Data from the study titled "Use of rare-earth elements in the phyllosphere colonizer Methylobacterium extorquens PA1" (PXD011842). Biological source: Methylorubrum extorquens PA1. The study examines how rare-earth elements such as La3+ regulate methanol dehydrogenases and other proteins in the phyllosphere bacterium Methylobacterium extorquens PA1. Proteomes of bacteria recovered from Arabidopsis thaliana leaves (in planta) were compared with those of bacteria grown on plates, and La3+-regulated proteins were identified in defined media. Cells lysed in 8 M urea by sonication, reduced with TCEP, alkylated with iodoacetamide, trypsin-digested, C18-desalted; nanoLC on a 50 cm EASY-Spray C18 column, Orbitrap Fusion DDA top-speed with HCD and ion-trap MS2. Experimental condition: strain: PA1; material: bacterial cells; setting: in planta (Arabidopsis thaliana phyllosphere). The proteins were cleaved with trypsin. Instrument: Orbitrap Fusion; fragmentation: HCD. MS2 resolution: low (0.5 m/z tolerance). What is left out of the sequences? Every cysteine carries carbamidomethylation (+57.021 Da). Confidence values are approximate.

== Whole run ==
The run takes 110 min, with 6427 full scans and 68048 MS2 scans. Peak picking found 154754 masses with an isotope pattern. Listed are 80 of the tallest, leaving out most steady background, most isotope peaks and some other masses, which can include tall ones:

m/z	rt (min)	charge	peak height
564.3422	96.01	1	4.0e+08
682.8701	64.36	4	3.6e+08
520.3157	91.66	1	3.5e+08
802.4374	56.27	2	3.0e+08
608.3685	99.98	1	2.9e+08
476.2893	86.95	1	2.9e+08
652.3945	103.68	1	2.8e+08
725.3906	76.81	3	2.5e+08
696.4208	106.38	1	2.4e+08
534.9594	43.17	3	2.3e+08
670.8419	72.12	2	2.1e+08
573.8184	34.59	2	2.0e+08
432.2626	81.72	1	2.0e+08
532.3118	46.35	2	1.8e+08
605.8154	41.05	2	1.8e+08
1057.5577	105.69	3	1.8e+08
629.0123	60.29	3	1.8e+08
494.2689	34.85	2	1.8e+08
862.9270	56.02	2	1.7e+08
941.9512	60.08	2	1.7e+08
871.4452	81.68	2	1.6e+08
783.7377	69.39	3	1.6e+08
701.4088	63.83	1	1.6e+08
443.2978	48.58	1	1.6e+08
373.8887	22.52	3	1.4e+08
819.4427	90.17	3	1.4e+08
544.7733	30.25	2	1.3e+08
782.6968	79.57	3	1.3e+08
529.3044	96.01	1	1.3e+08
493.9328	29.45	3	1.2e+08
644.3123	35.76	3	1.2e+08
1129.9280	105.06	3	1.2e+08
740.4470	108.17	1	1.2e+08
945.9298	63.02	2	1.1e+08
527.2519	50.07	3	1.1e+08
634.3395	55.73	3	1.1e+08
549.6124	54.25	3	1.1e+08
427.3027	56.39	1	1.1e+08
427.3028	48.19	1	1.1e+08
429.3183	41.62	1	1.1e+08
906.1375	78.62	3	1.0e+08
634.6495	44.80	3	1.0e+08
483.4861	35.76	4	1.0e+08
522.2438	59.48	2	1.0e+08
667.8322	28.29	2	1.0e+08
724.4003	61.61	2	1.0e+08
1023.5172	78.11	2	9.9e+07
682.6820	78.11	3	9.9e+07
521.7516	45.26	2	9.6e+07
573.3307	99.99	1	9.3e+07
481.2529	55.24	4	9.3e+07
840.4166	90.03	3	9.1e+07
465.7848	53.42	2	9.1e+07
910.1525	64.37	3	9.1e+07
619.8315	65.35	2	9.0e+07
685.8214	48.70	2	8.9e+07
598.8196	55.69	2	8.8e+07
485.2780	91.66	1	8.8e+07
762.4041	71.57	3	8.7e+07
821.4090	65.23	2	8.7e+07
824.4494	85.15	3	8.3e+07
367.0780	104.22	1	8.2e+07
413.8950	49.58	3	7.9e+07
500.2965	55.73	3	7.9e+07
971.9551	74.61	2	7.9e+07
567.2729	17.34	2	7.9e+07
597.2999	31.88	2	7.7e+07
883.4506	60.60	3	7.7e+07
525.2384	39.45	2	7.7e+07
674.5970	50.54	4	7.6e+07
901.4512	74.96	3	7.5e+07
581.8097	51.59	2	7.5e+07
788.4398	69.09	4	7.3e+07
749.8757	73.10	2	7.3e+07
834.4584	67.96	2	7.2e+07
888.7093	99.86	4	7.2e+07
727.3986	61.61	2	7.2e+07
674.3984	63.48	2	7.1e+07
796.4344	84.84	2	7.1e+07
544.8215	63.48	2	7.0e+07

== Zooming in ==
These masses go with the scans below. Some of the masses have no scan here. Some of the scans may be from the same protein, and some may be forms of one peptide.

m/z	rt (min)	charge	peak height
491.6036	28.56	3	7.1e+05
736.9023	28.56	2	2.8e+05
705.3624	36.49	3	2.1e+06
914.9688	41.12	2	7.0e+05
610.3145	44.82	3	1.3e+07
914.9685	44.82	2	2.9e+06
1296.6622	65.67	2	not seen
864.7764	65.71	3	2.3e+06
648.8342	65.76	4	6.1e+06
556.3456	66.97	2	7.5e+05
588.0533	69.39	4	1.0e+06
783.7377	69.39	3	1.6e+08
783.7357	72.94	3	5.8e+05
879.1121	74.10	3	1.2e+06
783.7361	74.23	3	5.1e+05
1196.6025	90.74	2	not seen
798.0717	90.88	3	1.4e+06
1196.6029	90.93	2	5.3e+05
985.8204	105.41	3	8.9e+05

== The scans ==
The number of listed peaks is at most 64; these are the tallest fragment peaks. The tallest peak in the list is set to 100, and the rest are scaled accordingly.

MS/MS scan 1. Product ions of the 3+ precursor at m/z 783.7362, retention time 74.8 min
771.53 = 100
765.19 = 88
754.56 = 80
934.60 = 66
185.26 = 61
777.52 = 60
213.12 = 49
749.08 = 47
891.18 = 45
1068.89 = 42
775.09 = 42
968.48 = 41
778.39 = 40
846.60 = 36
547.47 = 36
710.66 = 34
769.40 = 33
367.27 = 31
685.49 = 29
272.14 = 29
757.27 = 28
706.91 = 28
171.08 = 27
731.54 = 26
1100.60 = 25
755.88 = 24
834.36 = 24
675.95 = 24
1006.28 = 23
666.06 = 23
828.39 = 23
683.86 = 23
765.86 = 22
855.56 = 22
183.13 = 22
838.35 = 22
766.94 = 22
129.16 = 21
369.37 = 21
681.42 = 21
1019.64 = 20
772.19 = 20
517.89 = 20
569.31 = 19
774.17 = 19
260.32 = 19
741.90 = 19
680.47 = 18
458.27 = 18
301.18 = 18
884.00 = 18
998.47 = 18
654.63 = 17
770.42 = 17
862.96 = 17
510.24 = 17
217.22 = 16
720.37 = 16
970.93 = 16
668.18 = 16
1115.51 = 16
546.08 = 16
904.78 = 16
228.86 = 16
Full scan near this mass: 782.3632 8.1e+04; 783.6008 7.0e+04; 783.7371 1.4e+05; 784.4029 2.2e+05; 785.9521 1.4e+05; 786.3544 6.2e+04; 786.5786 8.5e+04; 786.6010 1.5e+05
Fragment annotation: 260.32 y2, 710.66 y6, 769.40 y13++, 834.36 y14++, 891.18 y16++, 934.60 y17++, 1019.64 y19++, 1068.89 y20++, 213.12 b2, 369.37 b4, 569.31 b6, 1115.51 b12, 129.16 y1-H2O, 185.26 a2
Top hit: VIVGISGGEFGVQCHVTAYDLK
Match confidence: secure, 99%
Protein: Putative PQQ-linked dehydrogenase (TK0001_4166, A0A2N9ATZ4, Methylorubrum extorquens)

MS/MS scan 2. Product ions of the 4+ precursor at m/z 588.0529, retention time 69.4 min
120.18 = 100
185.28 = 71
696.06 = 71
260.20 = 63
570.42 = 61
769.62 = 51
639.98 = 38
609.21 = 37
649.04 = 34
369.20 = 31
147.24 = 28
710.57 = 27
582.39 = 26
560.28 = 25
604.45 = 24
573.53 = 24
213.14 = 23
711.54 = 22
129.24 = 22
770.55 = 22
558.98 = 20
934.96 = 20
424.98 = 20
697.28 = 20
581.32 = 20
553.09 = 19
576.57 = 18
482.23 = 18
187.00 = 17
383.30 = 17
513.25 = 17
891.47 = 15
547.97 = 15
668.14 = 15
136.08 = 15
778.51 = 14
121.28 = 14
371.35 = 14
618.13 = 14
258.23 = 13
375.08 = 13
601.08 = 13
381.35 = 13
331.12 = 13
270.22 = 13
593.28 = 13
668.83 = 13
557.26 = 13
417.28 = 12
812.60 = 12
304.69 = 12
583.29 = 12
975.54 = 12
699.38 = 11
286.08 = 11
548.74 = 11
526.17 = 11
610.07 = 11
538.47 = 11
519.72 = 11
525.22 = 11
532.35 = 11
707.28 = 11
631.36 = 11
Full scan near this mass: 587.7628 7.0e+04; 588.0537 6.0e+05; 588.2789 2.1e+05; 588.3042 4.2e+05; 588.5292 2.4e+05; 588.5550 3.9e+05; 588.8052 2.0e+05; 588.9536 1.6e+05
Same neutral mass as scan 1, at another charge, but 5 min earlier. Shared peaks include that scan's b2, b4, y2, y6 and y13++.
Fragment annotation: 147.24 y1, 260.20 y2, 375.08 y3, 538.47 y4, 609.21 y5, 710.57 y6, 696.06 y12++, 769.62 y13++, 213.14 b2, 369.20 b4, 482.23 b5, 185.28 a2 or b4++, 120.18 imm F, 136.08 imm Y, 610.07 y5 isotope
Top hit: VIVGISGGEFGVQCHVTAYDLK
Match confidence: secure, 99%
Protein: Putative PQQ-linked dehydrogenase (TK0001_4166, A0A2N9ATZ4, Methylorubrum extorquens)

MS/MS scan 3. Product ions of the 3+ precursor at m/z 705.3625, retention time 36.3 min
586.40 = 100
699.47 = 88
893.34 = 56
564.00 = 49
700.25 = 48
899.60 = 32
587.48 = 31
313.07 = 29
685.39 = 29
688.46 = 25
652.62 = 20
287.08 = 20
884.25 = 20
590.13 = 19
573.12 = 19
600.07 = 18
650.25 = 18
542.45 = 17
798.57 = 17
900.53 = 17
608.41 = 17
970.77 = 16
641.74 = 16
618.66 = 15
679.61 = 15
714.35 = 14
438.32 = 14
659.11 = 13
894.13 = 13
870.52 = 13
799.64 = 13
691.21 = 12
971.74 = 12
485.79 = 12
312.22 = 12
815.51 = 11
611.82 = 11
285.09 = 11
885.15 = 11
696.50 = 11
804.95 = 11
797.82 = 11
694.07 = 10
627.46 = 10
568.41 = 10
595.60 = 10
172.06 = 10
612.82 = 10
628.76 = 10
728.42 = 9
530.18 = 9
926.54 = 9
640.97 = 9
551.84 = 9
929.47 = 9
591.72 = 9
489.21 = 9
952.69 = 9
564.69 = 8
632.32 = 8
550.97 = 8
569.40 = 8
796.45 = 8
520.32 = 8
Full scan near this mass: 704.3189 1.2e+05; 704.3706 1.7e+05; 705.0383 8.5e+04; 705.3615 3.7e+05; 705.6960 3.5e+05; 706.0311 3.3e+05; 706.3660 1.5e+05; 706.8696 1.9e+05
Fragment annotation: 489.21 y4, 586.40 y5, 699.47 y6, 798.57 y7, 899.60 y8, 893.34 y17++, 929.47 b9, 608.41 b12++, 659.11 b13++, 568.41 y5-H2O, 970.77 y9 or y19-NH3++, 587.48 y5 isotope, 900.53 y8 isotope
Top hit: (carb)-NGDPSKGETNTATVLPVKDK
Match confidence: uncertain, 50%
Other candidates: NGDPSK(carb)GETNTATVLPVKDK [outside chance, 25%]; something else [outside chance, 25%]
Localization is not certain.
Protein: Putative PQQ-linked dehydrogenase (TK0001_4166, A0A2N9ATZ4, Methylorubrum extorquens), if the peptide is right

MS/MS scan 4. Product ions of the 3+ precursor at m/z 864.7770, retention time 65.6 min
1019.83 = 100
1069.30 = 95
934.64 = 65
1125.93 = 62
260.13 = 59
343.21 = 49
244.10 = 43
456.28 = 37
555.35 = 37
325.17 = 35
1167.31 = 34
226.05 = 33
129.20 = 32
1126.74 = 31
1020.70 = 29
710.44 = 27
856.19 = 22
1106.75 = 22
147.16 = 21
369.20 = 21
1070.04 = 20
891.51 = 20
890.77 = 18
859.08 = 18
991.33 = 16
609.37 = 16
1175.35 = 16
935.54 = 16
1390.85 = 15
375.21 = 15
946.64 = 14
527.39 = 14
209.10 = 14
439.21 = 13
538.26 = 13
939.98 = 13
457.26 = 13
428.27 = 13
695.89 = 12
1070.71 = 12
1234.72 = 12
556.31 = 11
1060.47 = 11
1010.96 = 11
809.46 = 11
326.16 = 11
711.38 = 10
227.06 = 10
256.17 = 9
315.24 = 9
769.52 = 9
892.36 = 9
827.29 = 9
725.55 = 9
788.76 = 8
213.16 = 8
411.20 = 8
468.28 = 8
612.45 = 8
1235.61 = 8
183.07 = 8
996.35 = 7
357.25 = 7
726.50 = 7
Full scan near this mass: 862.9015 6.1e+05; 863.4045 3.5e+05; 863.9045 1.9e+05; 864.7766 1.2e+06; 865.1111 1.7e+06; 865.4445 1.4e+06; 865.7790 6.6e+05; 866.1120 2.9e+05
Against scan 1, the neutral mass is about 243.12 Da heavier. Shared peaks include scan 1's y2, y6, y13++, y16++, y17++, y19++ and y20++. Moved by the same mass: that scan's b2 to 456.28 (b4 here), b4 to 612.45 (b6 here).
Fragment annotation: 147.16 y1, 260.13 y2, 375.21 y3, 538.26 y4, 609.37 y5, 710.44 y6, 809.46 y7, 946.64 y8, 1234.72 y10, 695.89 y12++, 769.52 y13++, 890.77 y16++, 934.64 y17++, 991.33 y18++, 1019.83 y19++, 1069.30 y20++, 1125.93 y21++, 1175.35 y22++, 244.10 b2, 343.21 b3, 456.28 b4, 555.35 b5, 612.45 b6, 725.55 b7, 1167.31 b22++, 129.20 y1-H2O, 357.25 y3-H2O, 226.05 b2-H2O, 325.17 b3-H2O, 439.21 b4-NH3, 315.24 a3, 428.27 a4, 527.39 a5, 1010.96 y19-NH3++ or y19-H2O++, 859.08 p-H2O+++, 457.26 b4 isotope, 556.31 b5 isotope, 711.38 y6 isotope, 1235.61 y10 isotope
Top hit: DKVIVGISGGEFGVQCHVTAYDLK
Match confidence: secure, 99%
Protein: Putative PQQ-linked dehydrogenase (TK0001_4166, A0A2N9ATZ4, Methylorubrum extorquens)

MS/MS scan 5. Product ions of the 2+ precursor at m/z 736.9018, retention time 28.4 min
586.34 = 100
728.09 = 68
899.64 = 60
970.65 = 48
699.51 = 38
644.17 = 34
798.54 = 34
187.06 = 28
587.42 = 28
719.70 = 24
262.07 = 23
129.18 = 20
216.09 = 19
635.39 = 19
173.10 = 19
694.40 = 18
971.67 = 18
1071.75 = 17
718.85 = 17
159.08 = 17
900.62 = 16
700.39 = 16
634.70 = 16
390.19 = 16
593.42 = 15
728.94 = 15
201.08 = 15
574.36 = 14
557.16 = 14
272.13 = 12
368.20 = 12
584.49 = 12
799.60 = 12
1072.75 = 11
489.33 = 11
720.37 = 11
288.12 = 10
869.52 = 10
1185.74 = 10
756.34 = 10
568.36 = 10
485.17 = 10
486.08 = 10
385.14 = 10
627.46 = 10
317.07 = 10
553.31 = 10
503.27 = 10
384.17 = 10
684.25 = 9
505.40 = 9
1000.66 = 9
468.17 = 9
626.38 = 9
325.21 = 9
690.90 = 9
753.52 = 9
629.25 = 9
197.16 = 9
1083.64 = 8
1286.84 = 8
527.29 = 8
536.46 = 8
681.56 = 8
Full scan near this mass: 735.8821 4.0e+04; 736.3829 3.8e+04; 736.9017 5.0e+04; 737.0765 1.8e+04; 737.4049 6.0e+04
Fragment annotation: 262.07 y2, 390.19 y3, 489.33 y4, 586.34 y5, 699.51 y6, 798.54 y7, 899.64 y8, 970.65 y9, 1071.75 y10, 536.46 y10++, 1185.74 y11, 593.42 y11++, 1286.84 y12, 644.17 y12++, 187.06 b2, 288.12 b3, 503.27 b5, 574.36 b6, 1083.64 b11, 129.18 y1-H2O, 568.36 y5-H2O, 681.56 y6-H2O, 384.17 b4-H2O, 385.14 b4-NH3, 485.17 b5-H2O, 557.16 b6-NH3, 756.34 b8-H2O, 869.52 b9-H2O, 159.08 a2, 728.09 p-H2O++, 587.42 y5 isotope, 700.39 y6 isotope, 799.60 y7 isotope, 900.62 y8 isotope, 971.67 y9 isotope, 1072.75 y10 isotope
Top hit: GETNTATVLPVKDK
Match confidence: secure, 99%
Protein: Putative PQQ-linked dehydrogenase (TK0001_4166, A0A2N9ATZ4, Methylorubrum extorquens)

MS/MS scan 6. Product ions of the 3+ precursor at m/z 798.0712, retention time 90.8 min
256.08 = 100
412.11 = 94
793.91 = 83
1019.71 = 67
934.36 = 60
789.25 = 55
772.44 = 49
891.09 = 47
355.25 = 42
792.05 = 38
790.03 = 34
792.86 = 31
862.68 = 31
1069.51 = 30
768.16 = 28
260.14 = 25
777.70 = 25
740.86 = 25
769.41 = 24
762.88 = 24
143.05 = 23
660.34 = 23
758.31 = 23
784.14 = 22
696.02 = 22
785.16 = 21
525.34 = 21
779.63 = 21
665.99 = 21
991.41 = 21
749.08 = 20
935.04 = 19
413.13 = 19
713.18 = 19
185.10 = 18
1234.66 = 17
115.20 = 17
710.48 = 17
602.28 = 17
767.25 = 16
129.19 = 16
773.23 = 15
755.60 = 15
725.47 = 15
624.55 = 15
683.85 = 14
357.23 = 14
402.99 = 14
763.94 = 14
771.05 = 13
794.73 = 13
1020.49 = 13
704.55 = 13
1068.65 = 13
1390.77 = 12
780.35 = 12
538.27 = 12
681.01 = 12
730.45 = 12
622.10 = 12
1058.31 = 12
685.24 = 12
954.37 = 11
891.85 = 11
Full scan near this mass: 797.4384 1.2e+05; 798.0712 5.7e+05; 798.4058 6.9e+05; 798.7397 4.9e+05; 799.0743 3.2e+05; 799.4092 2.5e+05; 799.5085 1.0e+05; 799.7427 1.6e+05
Compared with scan 1, this peptide measures about 43.00 Da heavier. Recurring here: scan 1's y2, y16++, y17++ and y19++. Shifted by that mass: that scan's b2 to 256.08, b4 to 412.11.
Fragment annotation: 260.14 y2, 538.27 y4, 1234.66 y10, 1390.77 y12, 696.02 y12++, 862.68 y15++, 891.09 y16++, 934.36 y17++, 991.41 y18++, 1019.71 y19++, 1069.51 y20++, 713.18 y20+++, 143.05 b1, 256.08 b2, 355.25 b3, 412.11 b4, 525.34 b5, 357.23 y3-H2O, 792.05 p-H2O+++, 413.13 b4 isotope
Top hit: (carb)-VIVGISGGEFGVQCHVTAYDLK
Match confidence: probable, 90%
Protein: Putative PQQ-linked dehydrogenase (TK0001_4166, A0A2N9ATZ4, Methylorubrum extorquens)

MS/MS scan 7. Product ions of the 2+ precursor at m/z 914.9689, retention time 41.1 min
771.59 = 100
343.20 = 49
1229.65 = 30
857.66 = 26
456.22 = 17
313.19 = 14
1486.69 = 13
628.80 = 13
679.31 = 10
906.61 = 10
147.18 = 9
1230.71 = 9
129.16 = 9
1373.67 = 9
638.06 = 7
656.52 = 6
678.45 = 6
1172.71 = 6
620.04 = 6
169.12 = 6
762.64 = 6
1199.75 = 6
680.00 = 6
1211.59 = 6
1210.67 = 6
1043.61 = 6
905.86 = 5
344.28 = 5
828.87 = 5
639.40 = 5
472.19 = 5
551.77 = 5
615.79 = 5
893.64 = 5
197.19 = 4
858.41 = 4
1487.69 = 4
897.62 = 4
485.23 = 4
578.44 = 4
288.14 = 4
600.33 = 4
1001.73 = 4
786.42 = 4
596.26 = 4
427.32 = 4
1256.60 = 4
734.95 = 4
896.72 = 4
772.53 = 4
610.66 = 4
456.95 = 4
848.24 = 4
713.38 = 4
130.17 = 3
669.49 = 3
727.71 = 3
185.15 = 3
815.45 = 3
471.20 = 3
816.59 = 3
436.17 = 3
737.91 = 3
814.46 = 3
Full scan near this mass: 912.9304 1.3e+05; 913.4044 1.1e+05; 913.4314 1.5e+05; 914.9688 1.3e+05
Fragment annotation: 147.18 y1, 343.20 y3, 456.22 y4, 656.52 y6, 1043.61 y10, 1172.71 y11, 1229.65 y12, 679.31 y13++, 771.59 y15++, 857.66 y17++, 288.14 b3, 472.19 b5, 600.33 b6, 786.42 b8, 1373.67 b14, 1486.69 b15, 129.16 y1-H2O, 1211.59 y12-H2O, 1256.60 b13-H2O, 628.80 b13-H2O++, 1230.71 y12 isotope, 1487.69 b15 isotope
Top hit: N(deam)GDPSKGETNTATVLPVK
Match confidence: secure, 98%
Protein: Putative PQQ-linked dehydrogenase (TK0001_4166, A0A2N9ATZ4, Methylorubrum extorquens)

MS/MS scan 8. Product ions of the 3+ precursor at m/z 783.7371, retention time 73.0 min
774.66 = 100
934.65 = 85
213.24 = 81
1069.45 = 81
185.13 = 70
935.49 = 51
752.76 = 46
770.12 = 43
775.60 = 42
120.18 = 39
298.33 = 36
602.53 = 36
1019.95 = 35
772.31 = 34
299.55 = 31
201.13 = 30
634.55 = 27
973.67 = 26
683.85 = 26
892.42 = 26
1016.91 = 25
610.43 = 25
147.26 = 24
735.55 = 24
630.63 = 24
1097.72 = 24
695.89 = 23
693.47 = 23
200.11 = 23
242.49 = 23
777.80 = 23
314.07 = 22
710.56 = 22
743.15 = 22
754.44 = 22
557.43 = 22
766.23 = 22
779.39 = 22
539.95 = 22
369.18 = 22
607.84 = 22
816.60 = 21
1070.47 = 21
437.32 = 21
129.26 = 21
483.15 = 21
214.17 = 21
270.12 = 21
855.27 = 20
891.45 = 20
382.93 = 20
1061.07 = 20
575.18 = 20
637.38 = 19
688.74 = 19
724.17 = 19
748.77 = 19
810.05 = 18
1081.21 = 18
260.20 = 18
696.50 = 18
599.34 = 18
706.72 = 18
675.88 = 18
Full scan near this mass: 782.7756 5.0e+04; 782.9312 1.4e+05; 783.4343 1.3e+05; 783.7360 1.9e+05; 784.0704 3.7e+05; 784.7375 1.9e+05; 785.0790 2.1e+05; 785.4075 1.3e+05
The same precursor as scan 1, but 2 min earlier. The peaks in common include scan 1's b2, y2, y6, y17++ and y19++.
Fragment annotation: 147.26 y1, 260.20 y2, 270.12 y4++, 710.56 y6, 934.65 y17++, 1019.95 y19++, 1069.45 y20++, 213.24 b2, 1016.91 b11, 129.26 y1-H2O, 693.47 y6-NH3 or b14-H2O++, 120.18 imm F
Top hit: VIVGISGGEFGVQCHVTAYDLK
Match confidence: secure, 99%
Protein: Putative PQQ-linked dehydrogenase (TK0001_4166, A0A2N9ATZ4, Methylorubrum extorquens)

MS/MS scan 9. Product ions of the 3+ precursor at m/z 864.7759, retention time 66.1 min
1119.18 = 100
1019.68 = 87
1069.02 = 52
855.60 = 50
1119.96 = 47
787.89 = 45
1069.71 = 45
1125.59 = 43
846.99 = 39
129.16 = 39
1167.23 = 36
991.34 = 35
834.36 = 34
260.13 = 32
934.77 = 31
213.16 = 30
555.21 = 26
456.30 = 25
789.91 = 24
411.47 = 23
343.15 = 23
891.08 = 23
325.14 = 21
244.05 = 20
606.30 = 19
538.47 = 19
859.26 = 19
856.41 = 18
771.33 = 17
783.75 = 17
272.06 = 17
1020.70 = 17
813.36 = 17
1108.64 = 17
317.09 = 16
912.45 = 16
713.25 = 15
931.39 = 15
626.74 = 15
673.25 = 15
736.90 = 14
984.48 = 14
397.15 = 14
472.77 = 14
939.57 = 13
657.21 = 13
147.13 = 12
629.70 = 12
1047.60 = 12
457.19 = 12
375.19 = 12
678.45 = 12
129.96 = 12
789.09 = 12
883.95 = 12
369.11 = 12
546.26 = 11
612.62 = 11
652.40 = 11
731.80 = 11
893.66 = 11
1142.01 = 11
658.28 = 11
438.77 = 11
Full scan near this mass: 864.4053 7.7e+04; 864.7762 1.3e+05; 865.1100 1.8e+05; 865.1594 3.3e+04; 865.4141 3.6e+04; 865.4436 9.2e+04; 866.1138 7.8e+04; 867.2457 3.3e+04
Same precursor as scan 4 and at about the same time. The peaks in common include that scan's y2, y3, y16++, y17++, y18++, y19++, y20++ and y21++.
Fragment annotation: 147.13 y1, 260.13 y2, 375.19 y3, 834.36 y14++, 891.08 y16++, 934.77 y17++, 991.34 y18++, 1019.68 y19++, 1069.02 y20++, 713.25 y20+++, 1125.59 y21++, 244.05 b2, 343.15 b3, 456.30 b4, 555.21 b5, 1167.23 b22++, 325.14 b3-H2O
Top hit: DKVIVGISGGEFGVQCHVTAYDLK
Match confidence: secure, 99%
Protein: Putative PQQ-linked dehydrogenase (TK0001_4166, A0A2N9ATZ4, Methylorubrum extorquens)

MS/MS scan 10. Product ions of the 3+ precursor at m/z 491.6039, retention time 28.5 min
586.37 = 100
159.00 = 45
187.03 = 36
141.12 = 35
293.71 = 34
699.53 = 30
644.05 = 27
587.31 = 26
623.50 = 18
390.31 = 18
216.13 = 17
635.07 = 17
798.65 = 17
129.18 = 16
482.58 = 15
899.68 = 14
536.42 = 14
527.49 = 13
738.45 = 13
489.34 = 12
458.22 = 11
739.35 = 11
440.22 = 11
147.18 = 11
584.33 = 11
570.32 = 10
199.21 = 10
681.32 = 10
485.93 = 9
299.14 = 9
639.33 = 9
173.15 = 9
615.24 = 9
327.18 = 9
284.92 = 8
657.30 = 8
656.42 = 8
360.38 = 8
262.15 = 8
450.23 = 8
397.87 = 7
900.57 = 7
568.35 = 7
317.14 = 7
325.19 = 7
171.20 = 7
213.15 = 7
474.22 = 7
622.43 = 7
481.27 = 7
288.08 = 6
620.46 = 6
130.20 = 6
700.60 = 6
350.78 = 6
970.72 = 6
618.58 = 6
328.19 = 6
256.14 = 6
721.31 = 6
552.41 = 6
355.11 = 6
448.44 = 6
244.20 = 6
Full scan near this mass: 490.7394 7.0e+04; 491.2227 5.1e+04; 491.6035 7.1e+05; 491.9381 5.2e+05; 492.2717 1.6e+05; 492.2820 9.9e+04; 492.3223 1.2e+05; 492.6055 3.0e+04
Same neutral mass as scan 5, in a different charge state and at about the same time. Recurring here: that scan's y4, y5, y6, y7, y8, y9, y10++ and y12++.
Fragment annotation: 147.18 y1, 262.15 y2, 390.31 y3, 489.34 y4, 586.37 y5, 293.71 y5++, 699.53 y6, 798.65 y7, 899.68 y8, 970.72 y9, 536.42 y10++, 644.05 y12++, 187.03 b2, 288.08 b3, 129.18 y1-H2O, 244.20 y2-H2O, 568.35 y5-H2O, 527.49 y10-H2O++, 635.07 y12-H2O++, 657.30 b7-H2O, 159.00 a2, 587.31 y5 isotope, 700.60 y6 isotope, 900.57 y8 isotope
Top hit: GETNTATVLPVKDK
Match confidence: secure, 99%
Protein: Putative PQQ-linked dehydrogenase (TK0001_4166, A0A2N9ATZ4, Methylorubrum extorquens)

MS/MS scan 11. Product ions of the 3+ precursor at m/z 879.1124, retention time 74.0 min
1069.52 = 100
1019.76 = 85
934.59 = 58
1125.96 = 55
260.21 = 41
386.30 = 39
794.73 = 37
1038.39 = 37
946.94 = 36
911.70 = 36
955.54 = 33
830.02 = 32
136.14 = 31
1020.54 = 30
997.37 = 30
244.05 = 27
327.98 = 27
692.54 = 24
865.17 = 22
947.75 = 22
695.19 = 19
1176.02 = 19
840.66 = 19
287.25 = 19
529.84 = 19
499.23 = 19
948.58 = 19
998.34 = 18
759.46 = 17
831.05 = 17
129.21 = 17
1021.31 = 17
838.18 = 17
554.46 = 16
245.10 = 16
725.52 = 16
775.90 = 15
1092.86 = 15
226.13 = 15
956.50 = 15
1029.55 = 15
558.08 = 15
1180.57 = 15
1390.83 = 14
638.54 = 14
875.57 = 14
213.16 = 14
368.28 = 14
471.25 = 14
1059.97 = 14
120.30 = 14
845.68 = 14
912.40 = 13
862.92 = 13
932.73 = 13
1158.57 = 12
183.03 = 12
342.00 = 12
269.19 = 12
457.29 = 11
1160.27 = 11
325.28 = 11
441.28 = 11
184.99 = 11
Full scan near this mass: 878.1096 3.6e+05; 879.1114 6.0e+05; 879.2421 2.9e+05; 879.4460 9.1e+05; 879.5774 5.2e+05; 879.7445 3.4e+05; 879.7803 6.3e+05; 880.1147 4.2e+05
Fragment annotation: -
Top hit: no peptide assigned

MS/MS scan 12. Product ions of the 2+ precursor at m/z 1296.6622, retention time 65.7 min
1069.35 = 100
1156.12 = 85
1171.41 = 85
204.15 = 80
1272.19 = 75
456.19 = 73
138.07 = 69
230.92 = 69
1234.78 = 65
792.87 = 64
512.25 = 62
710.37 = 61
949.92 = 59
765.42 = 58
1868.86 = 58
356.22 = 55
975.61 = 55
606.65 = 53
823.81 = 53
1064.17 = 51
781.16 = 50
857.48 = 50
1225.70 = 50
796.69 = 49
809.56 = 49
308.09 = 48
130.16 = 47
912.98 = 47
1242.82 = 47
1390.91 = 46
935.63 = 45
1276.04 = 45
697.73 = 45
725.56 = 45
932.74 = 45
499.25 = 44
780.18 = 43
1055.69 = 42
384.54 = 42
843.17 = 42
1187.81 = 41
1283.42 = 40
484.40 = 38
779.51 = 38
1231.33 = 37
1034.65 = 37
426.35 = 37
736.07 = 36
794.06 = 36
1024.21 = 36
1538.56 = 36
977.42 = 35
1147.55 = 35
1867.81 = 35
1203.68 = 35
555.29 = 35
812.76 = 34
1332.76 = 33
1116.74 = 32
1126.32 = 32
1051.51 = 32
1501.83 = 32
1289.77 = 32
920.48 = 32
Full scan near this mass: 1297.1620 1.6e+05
Same neutral mass as scan 4, at another charge and at about the same time. Shared peaks include that scan's b4, b5, b7, y6, y7, y10 and y20++.
Fragment annotation: 710.37 y6, 809.56 y7, 1234.78 y10, 1390.91 y12, 1867.81 y17, 1069.35 y20++, 456.19 b4, 555.29 b5, 725.56 b7, 812.76 b8, 1055.69 b11
Top hit: DKVIVGISGGEFGVQCHVTAYDLK
Match confidence: probable, 90%
Protein: Putative PQQ-linked dehydrogenase (TK0001_4166, A0A2N9ATZ4, Methylorubrum extorquens)

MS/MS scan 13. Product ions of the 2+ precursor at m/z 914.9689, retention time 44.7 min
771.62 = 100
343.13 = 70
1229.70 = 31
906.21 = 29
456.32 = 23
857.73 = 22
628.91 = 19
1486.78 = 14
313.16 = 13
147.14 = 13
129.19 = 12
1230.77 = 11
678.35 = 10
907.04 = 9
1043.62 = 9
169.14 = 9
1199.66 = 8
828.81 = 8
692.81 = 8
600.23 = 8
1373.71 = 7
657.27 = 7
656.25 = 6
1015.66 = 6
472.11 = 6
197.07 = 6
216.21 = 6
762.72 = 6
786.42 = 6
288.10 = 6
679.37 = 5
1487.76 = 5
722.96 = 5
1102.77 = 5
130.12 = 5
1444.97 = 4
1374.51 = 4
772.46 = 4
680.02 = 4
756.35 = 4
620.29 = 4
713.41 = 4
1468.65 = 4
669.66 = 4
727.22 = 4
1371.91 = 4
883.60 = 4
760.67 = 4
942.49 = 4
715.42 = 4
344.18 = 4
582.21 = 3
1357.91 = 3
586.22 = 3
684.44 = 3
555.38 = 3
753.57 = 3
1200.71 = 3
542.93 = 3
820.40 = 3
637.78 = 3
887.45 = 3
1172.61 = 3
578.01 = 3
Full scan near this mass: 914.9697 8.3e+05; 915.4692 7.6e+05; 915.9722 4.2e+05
The same precursor as scan 7, but 4 min later. Shared peaks include that scan's y1, y3, y4, y10, y11, y12, y15++ and y17++.
Fragment annotation: 147.14 y1, 343.13 y3, 456.32 y4, 555.38 y5, 942.49 y9, 1043.62 y10, 1172.61 y11, 1229.70 y12, 1357.91 y13, 722.96 y14++, 771.62 y15++, 857.73 y17++, 288.10 b3, 472.11 b5, 600.23 b6, 657.27 b7, 786.42 b8, 887.45 b9, 1373.71 b14, 1486.78 b15, 129.19 y1-H2O, 582.21 b6-H2O, 628.91 b13-H2O++, 678.35 b14-H2O++, 1468.65 b15-H2O, 906.21 p-H2O++, 1230.77 y12 isotope, 1487.76 b15 isotope
Top hit: N(deam)GDPSKGETNTATVLPVK
Match confidence: secure, 98%
Protein: Putative PQQ-linked dehydrogenase (TK0001_4166, A0A2N9ATZ4, Methylorubrum extorquens)

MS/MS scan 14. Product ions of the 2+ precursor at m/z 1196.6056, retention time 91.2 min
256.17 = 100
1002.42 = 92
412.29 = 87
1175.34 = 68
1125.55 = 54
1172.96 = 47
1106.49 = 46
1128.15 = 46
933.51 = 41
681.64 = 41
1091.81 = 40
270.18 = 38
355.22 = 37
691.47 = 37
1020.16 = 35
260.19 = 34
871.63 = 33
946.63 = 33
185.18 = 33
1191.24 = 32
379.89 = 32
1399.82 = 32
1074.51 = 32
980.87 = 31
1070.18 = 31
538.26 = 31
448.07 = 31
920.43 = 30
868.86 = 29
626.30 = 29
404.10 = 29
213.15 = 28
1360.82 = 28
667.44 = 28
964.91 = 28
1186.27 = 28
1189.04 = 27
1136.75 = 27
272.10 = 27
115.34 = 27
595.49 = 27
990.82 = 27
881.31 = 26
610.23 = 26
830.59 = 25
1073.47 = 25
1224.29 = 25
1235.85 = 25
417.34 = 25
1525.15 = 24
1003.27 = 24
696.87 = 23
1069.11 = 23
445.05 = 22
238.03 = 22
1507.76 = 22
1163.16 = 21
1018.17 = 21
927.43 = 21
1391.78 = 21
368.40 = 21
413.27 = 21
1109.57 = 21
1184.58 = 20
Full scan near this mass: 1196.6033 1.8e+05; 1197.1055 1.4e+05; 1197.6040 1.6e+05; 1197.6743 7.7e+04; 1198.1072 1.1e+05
Fragment annotation: 260.19 y2, 538.26 y4, 946.63 y8, 1106.49 y9, 667.44 y11++, 1069.11 y20++, 1125.55 y21++, 256.17 b2, 355.22 b3, 412.29 b4, 1002.42 b10, 238.03 b2-H2O, 413.27 b4 isotope, 1003.27 b10 isotope
Top hit: (carb)-VIVGISGGEFGVQCHVTAYDLK
Match confidence: uncertain, 40%
Other candidates: something else [uncertain, 60%]
Protein: Putative PQQ-linked dehydrogenase (TK0001_4166, A0A2N9ATZ4, Methylorubrum extorquens), if the peptide is right

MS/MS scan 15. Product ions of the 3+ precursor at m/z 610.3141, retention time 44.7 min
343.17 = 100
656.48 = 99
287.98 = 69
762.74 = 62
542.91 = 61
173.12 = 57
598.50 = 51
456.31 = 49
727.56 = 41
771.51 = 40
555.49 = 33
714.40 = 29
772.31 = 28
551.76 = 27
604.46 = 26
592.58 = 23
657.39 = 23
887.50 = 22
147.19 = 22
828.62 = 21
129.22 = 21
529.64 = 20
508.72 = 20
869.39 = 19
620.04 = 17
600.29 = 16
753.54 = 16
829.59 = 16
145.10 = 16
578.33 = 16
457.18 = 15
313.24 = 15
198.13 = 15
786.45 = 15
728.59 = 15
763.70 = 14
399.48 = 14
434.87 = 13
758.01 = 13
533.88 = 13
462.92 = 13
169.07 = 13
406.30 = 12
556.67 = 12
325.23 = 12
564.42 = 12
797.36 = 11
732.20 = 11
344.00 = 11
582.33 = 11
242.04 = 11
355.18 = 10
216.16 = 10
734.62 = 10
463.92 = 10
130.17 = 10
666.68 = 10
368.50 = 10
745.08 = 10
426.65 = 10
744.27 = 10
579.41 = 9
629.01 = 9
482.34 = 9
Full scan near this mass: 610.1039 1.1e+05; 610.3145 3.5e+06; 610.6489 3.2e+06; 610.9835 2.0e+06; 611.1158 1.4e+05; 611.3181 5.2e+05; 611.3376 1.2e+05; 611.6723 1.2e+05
The same neutral mass as scan 7, at another charge, but 4 min later. Shared peaks include that scan's b6, b8, y1, y3, y4, y6 and y15++.
Fragment annotation: 147.19 y1, 343.17 y3, 456.31 y4, 555.49 y5, 656.48 y6, 727.56 y7, 828.62 y8, 771.51 y15++, 173.12 b2, 600.29 b6, 786.45 b8, 887.50 b9, 551.76 b11++, 129.22 y1-H2O, 582.33 b6-H2O, 869.39 b9-H2O, 542.91 b11-H2O++, 629.01 b13-H2O++, 145.10 a2, 604.46 p-H2O+++, 457.18 y4 isotope, 556.67 y5 isotope, 728.59 y7 isotope
Top hit: N(deam)GDPSKGETNTATVLPVK
Match confidence: secure, 98%
Protein: Putative PQQ-linked dehydrogenase (TK0001_4166, A0A2N9ATZ4, Methylorubrum extorquens)

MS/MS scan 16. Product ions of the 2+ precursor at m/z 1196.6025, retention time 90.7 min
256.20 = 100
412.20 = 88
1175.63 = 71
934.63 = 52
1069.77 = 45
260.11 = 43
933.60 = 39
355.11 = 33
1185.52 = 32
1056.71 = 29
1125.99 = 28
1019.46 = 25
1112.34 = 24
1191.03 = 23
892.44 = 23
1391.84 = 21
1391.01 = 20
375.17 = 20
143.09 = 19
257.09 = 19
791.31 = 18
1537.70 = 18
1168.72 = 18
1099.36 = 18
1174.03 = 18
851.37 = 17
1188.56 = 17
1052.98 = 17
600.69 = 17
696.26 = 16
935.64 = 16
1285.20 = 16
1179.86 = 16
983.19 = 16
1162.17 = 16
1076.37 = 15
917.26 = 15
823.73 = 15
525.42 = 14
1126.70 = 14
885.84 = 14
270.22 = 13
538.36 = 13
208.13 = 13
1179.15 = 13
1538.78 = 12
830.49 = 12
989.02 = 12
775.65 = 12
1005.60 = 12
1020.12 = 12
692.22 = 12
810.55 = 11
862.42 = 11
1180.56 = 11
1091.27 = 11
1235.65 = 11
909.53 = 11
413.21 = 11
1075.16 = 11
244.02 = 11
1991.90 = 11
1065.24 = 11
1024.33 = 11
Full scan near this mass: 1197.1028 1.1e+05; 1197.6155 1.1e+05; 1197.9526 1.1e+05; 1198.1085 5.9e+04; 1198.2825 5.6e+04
The same neutral mass as scan 6, in a different charge state and at about the same time. Recurring here: scan 6's b4, b5, y2, y4, y12++, y15++, y17++ and y19++.
Fragment annotation: 260.11 y2, 375.17 y3, 538.36 y4, 696.26 y12++, 1537.70 y13, 862.42 y15++, 934.63 y17++, 1019.46 y19++, 1125.99 y21++, 143.09 b1, 256.20 b2, 355.11 b3, 412.20 b4, 525.42 b5, 892.44 b17++, 692.22 y6-H2O, 791.31 y7-H2O, 1188.56 p-NH3++, 413.21 b4 isotope, 1538.78 y13 isotope
Top hit: (carb)-VIVGISGGEFGVQCHVTAYDLK
Match confidence: probable, 90%
Protein: Putative PQQ-linked dehydrogenase (TK0001_4166, A0A2N9ATZ4, Methylorubrum extorquens)

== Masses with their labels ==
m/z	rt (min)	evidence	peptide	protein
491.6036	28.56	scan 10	GETNTATVLPVKDK	Putative PQQ-linked dehydrogenase (A0A2N9ATZ4)
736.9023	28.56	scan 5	GETNTATVLPVKDK	Putative PQQ-linked dehydrogenase (A0A2N9ATZ4)
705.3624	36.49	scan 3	(carb)-NGDPSKGETNTATVLPVKDK (uncertain)	Putative PQQ-linked dehydrogenase (A0A2N9ATZ4), if the peptide is right
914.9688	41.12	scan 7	N(deam)GDPSKGETNTATVLPVK	Putative PQQ-linked dehydrogenase (A0A2N9ATZ4)
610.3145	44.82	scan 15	N(deam)GDPSKGETNTATVLPVK	Putative PQQ-linked dehydrogenase (A0A2N9ATZ4)
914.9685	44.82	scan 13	N(deam)GDPSKGETNTATVLPVK	Putative PQQ-linked dehydrogenase (A0A2N9ATZ4)
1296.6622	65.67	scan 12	DKVIVGISGGEFGVQCHVTAYDLK	Putative PQQ-linked dehydrogenase (A0A2N9ATZ4)
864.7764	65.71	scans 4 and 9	DKVIVGISGGEFGVQCHVTAYDLK	Putative PQQ-linked dehydrogenase (A0A2N9ATZ4)
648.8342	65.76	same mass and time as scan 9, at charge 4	DKVIVGISGGEFGVQCHVTAYDLK	Putative PQQ-linked dehydrogenase (A0A2N9ATZ4)
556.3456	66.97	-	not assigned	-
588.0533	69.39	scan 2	VIVGISGGEFGVQCHVTAYDLK	Putative PQQ-linked dehydrogenase (A0A2N9ATZ4)
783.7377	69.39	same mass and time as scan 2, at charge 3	VIVGISGGEFGVQCHVTAYDLK	Putative PQQ-linked dehydrogenase (A0A2N9ATZ4)
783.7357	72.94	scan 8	VIVGISGGEFGVQCHVTAYDLK	Putative PQQ-linked dehydrogenase (A0A2N9ATZ4)
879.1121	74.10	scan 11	not assigned	-
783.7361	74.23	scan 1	VIVGISGGEFGVQCHVTAYDLK	Putative PQQ-linked dehydrogenase (A0A2N9ATZ4)
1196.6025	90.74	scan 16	(carb)-VIVGISGGEFGVQCHVTAYDLK	Putative PQQ-linked dehydrogenase (A0A2N9ATZ4)
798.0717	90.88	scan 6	(carb)-VIVGISGGEFGVQCHVTAYDLK	Putative PQQ-linked dehydrogenase (A0A2N9ATZ4)
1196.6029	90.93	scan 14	(carb)-VIVGISGGEFGVQCHVTAYDLK (only a guess)	Putative PQQ-linked dehydrogenase (A0A2N9ATZ4), if the peptide is right
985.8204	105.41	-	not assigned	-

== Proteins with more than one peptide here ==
- Scans 1, 2, 4, 5, 6, 7, 8, 9, 10, 12, 13, 15 and 16: 4 peptides of Putative PQQ-linked dehydrogenase (TK0001_4166, A0A2N9ATZ4, Methylorubrum extorquens). These scans cover residues 169-210 of its 606 residues. Scans 3 and 14 may belong here too.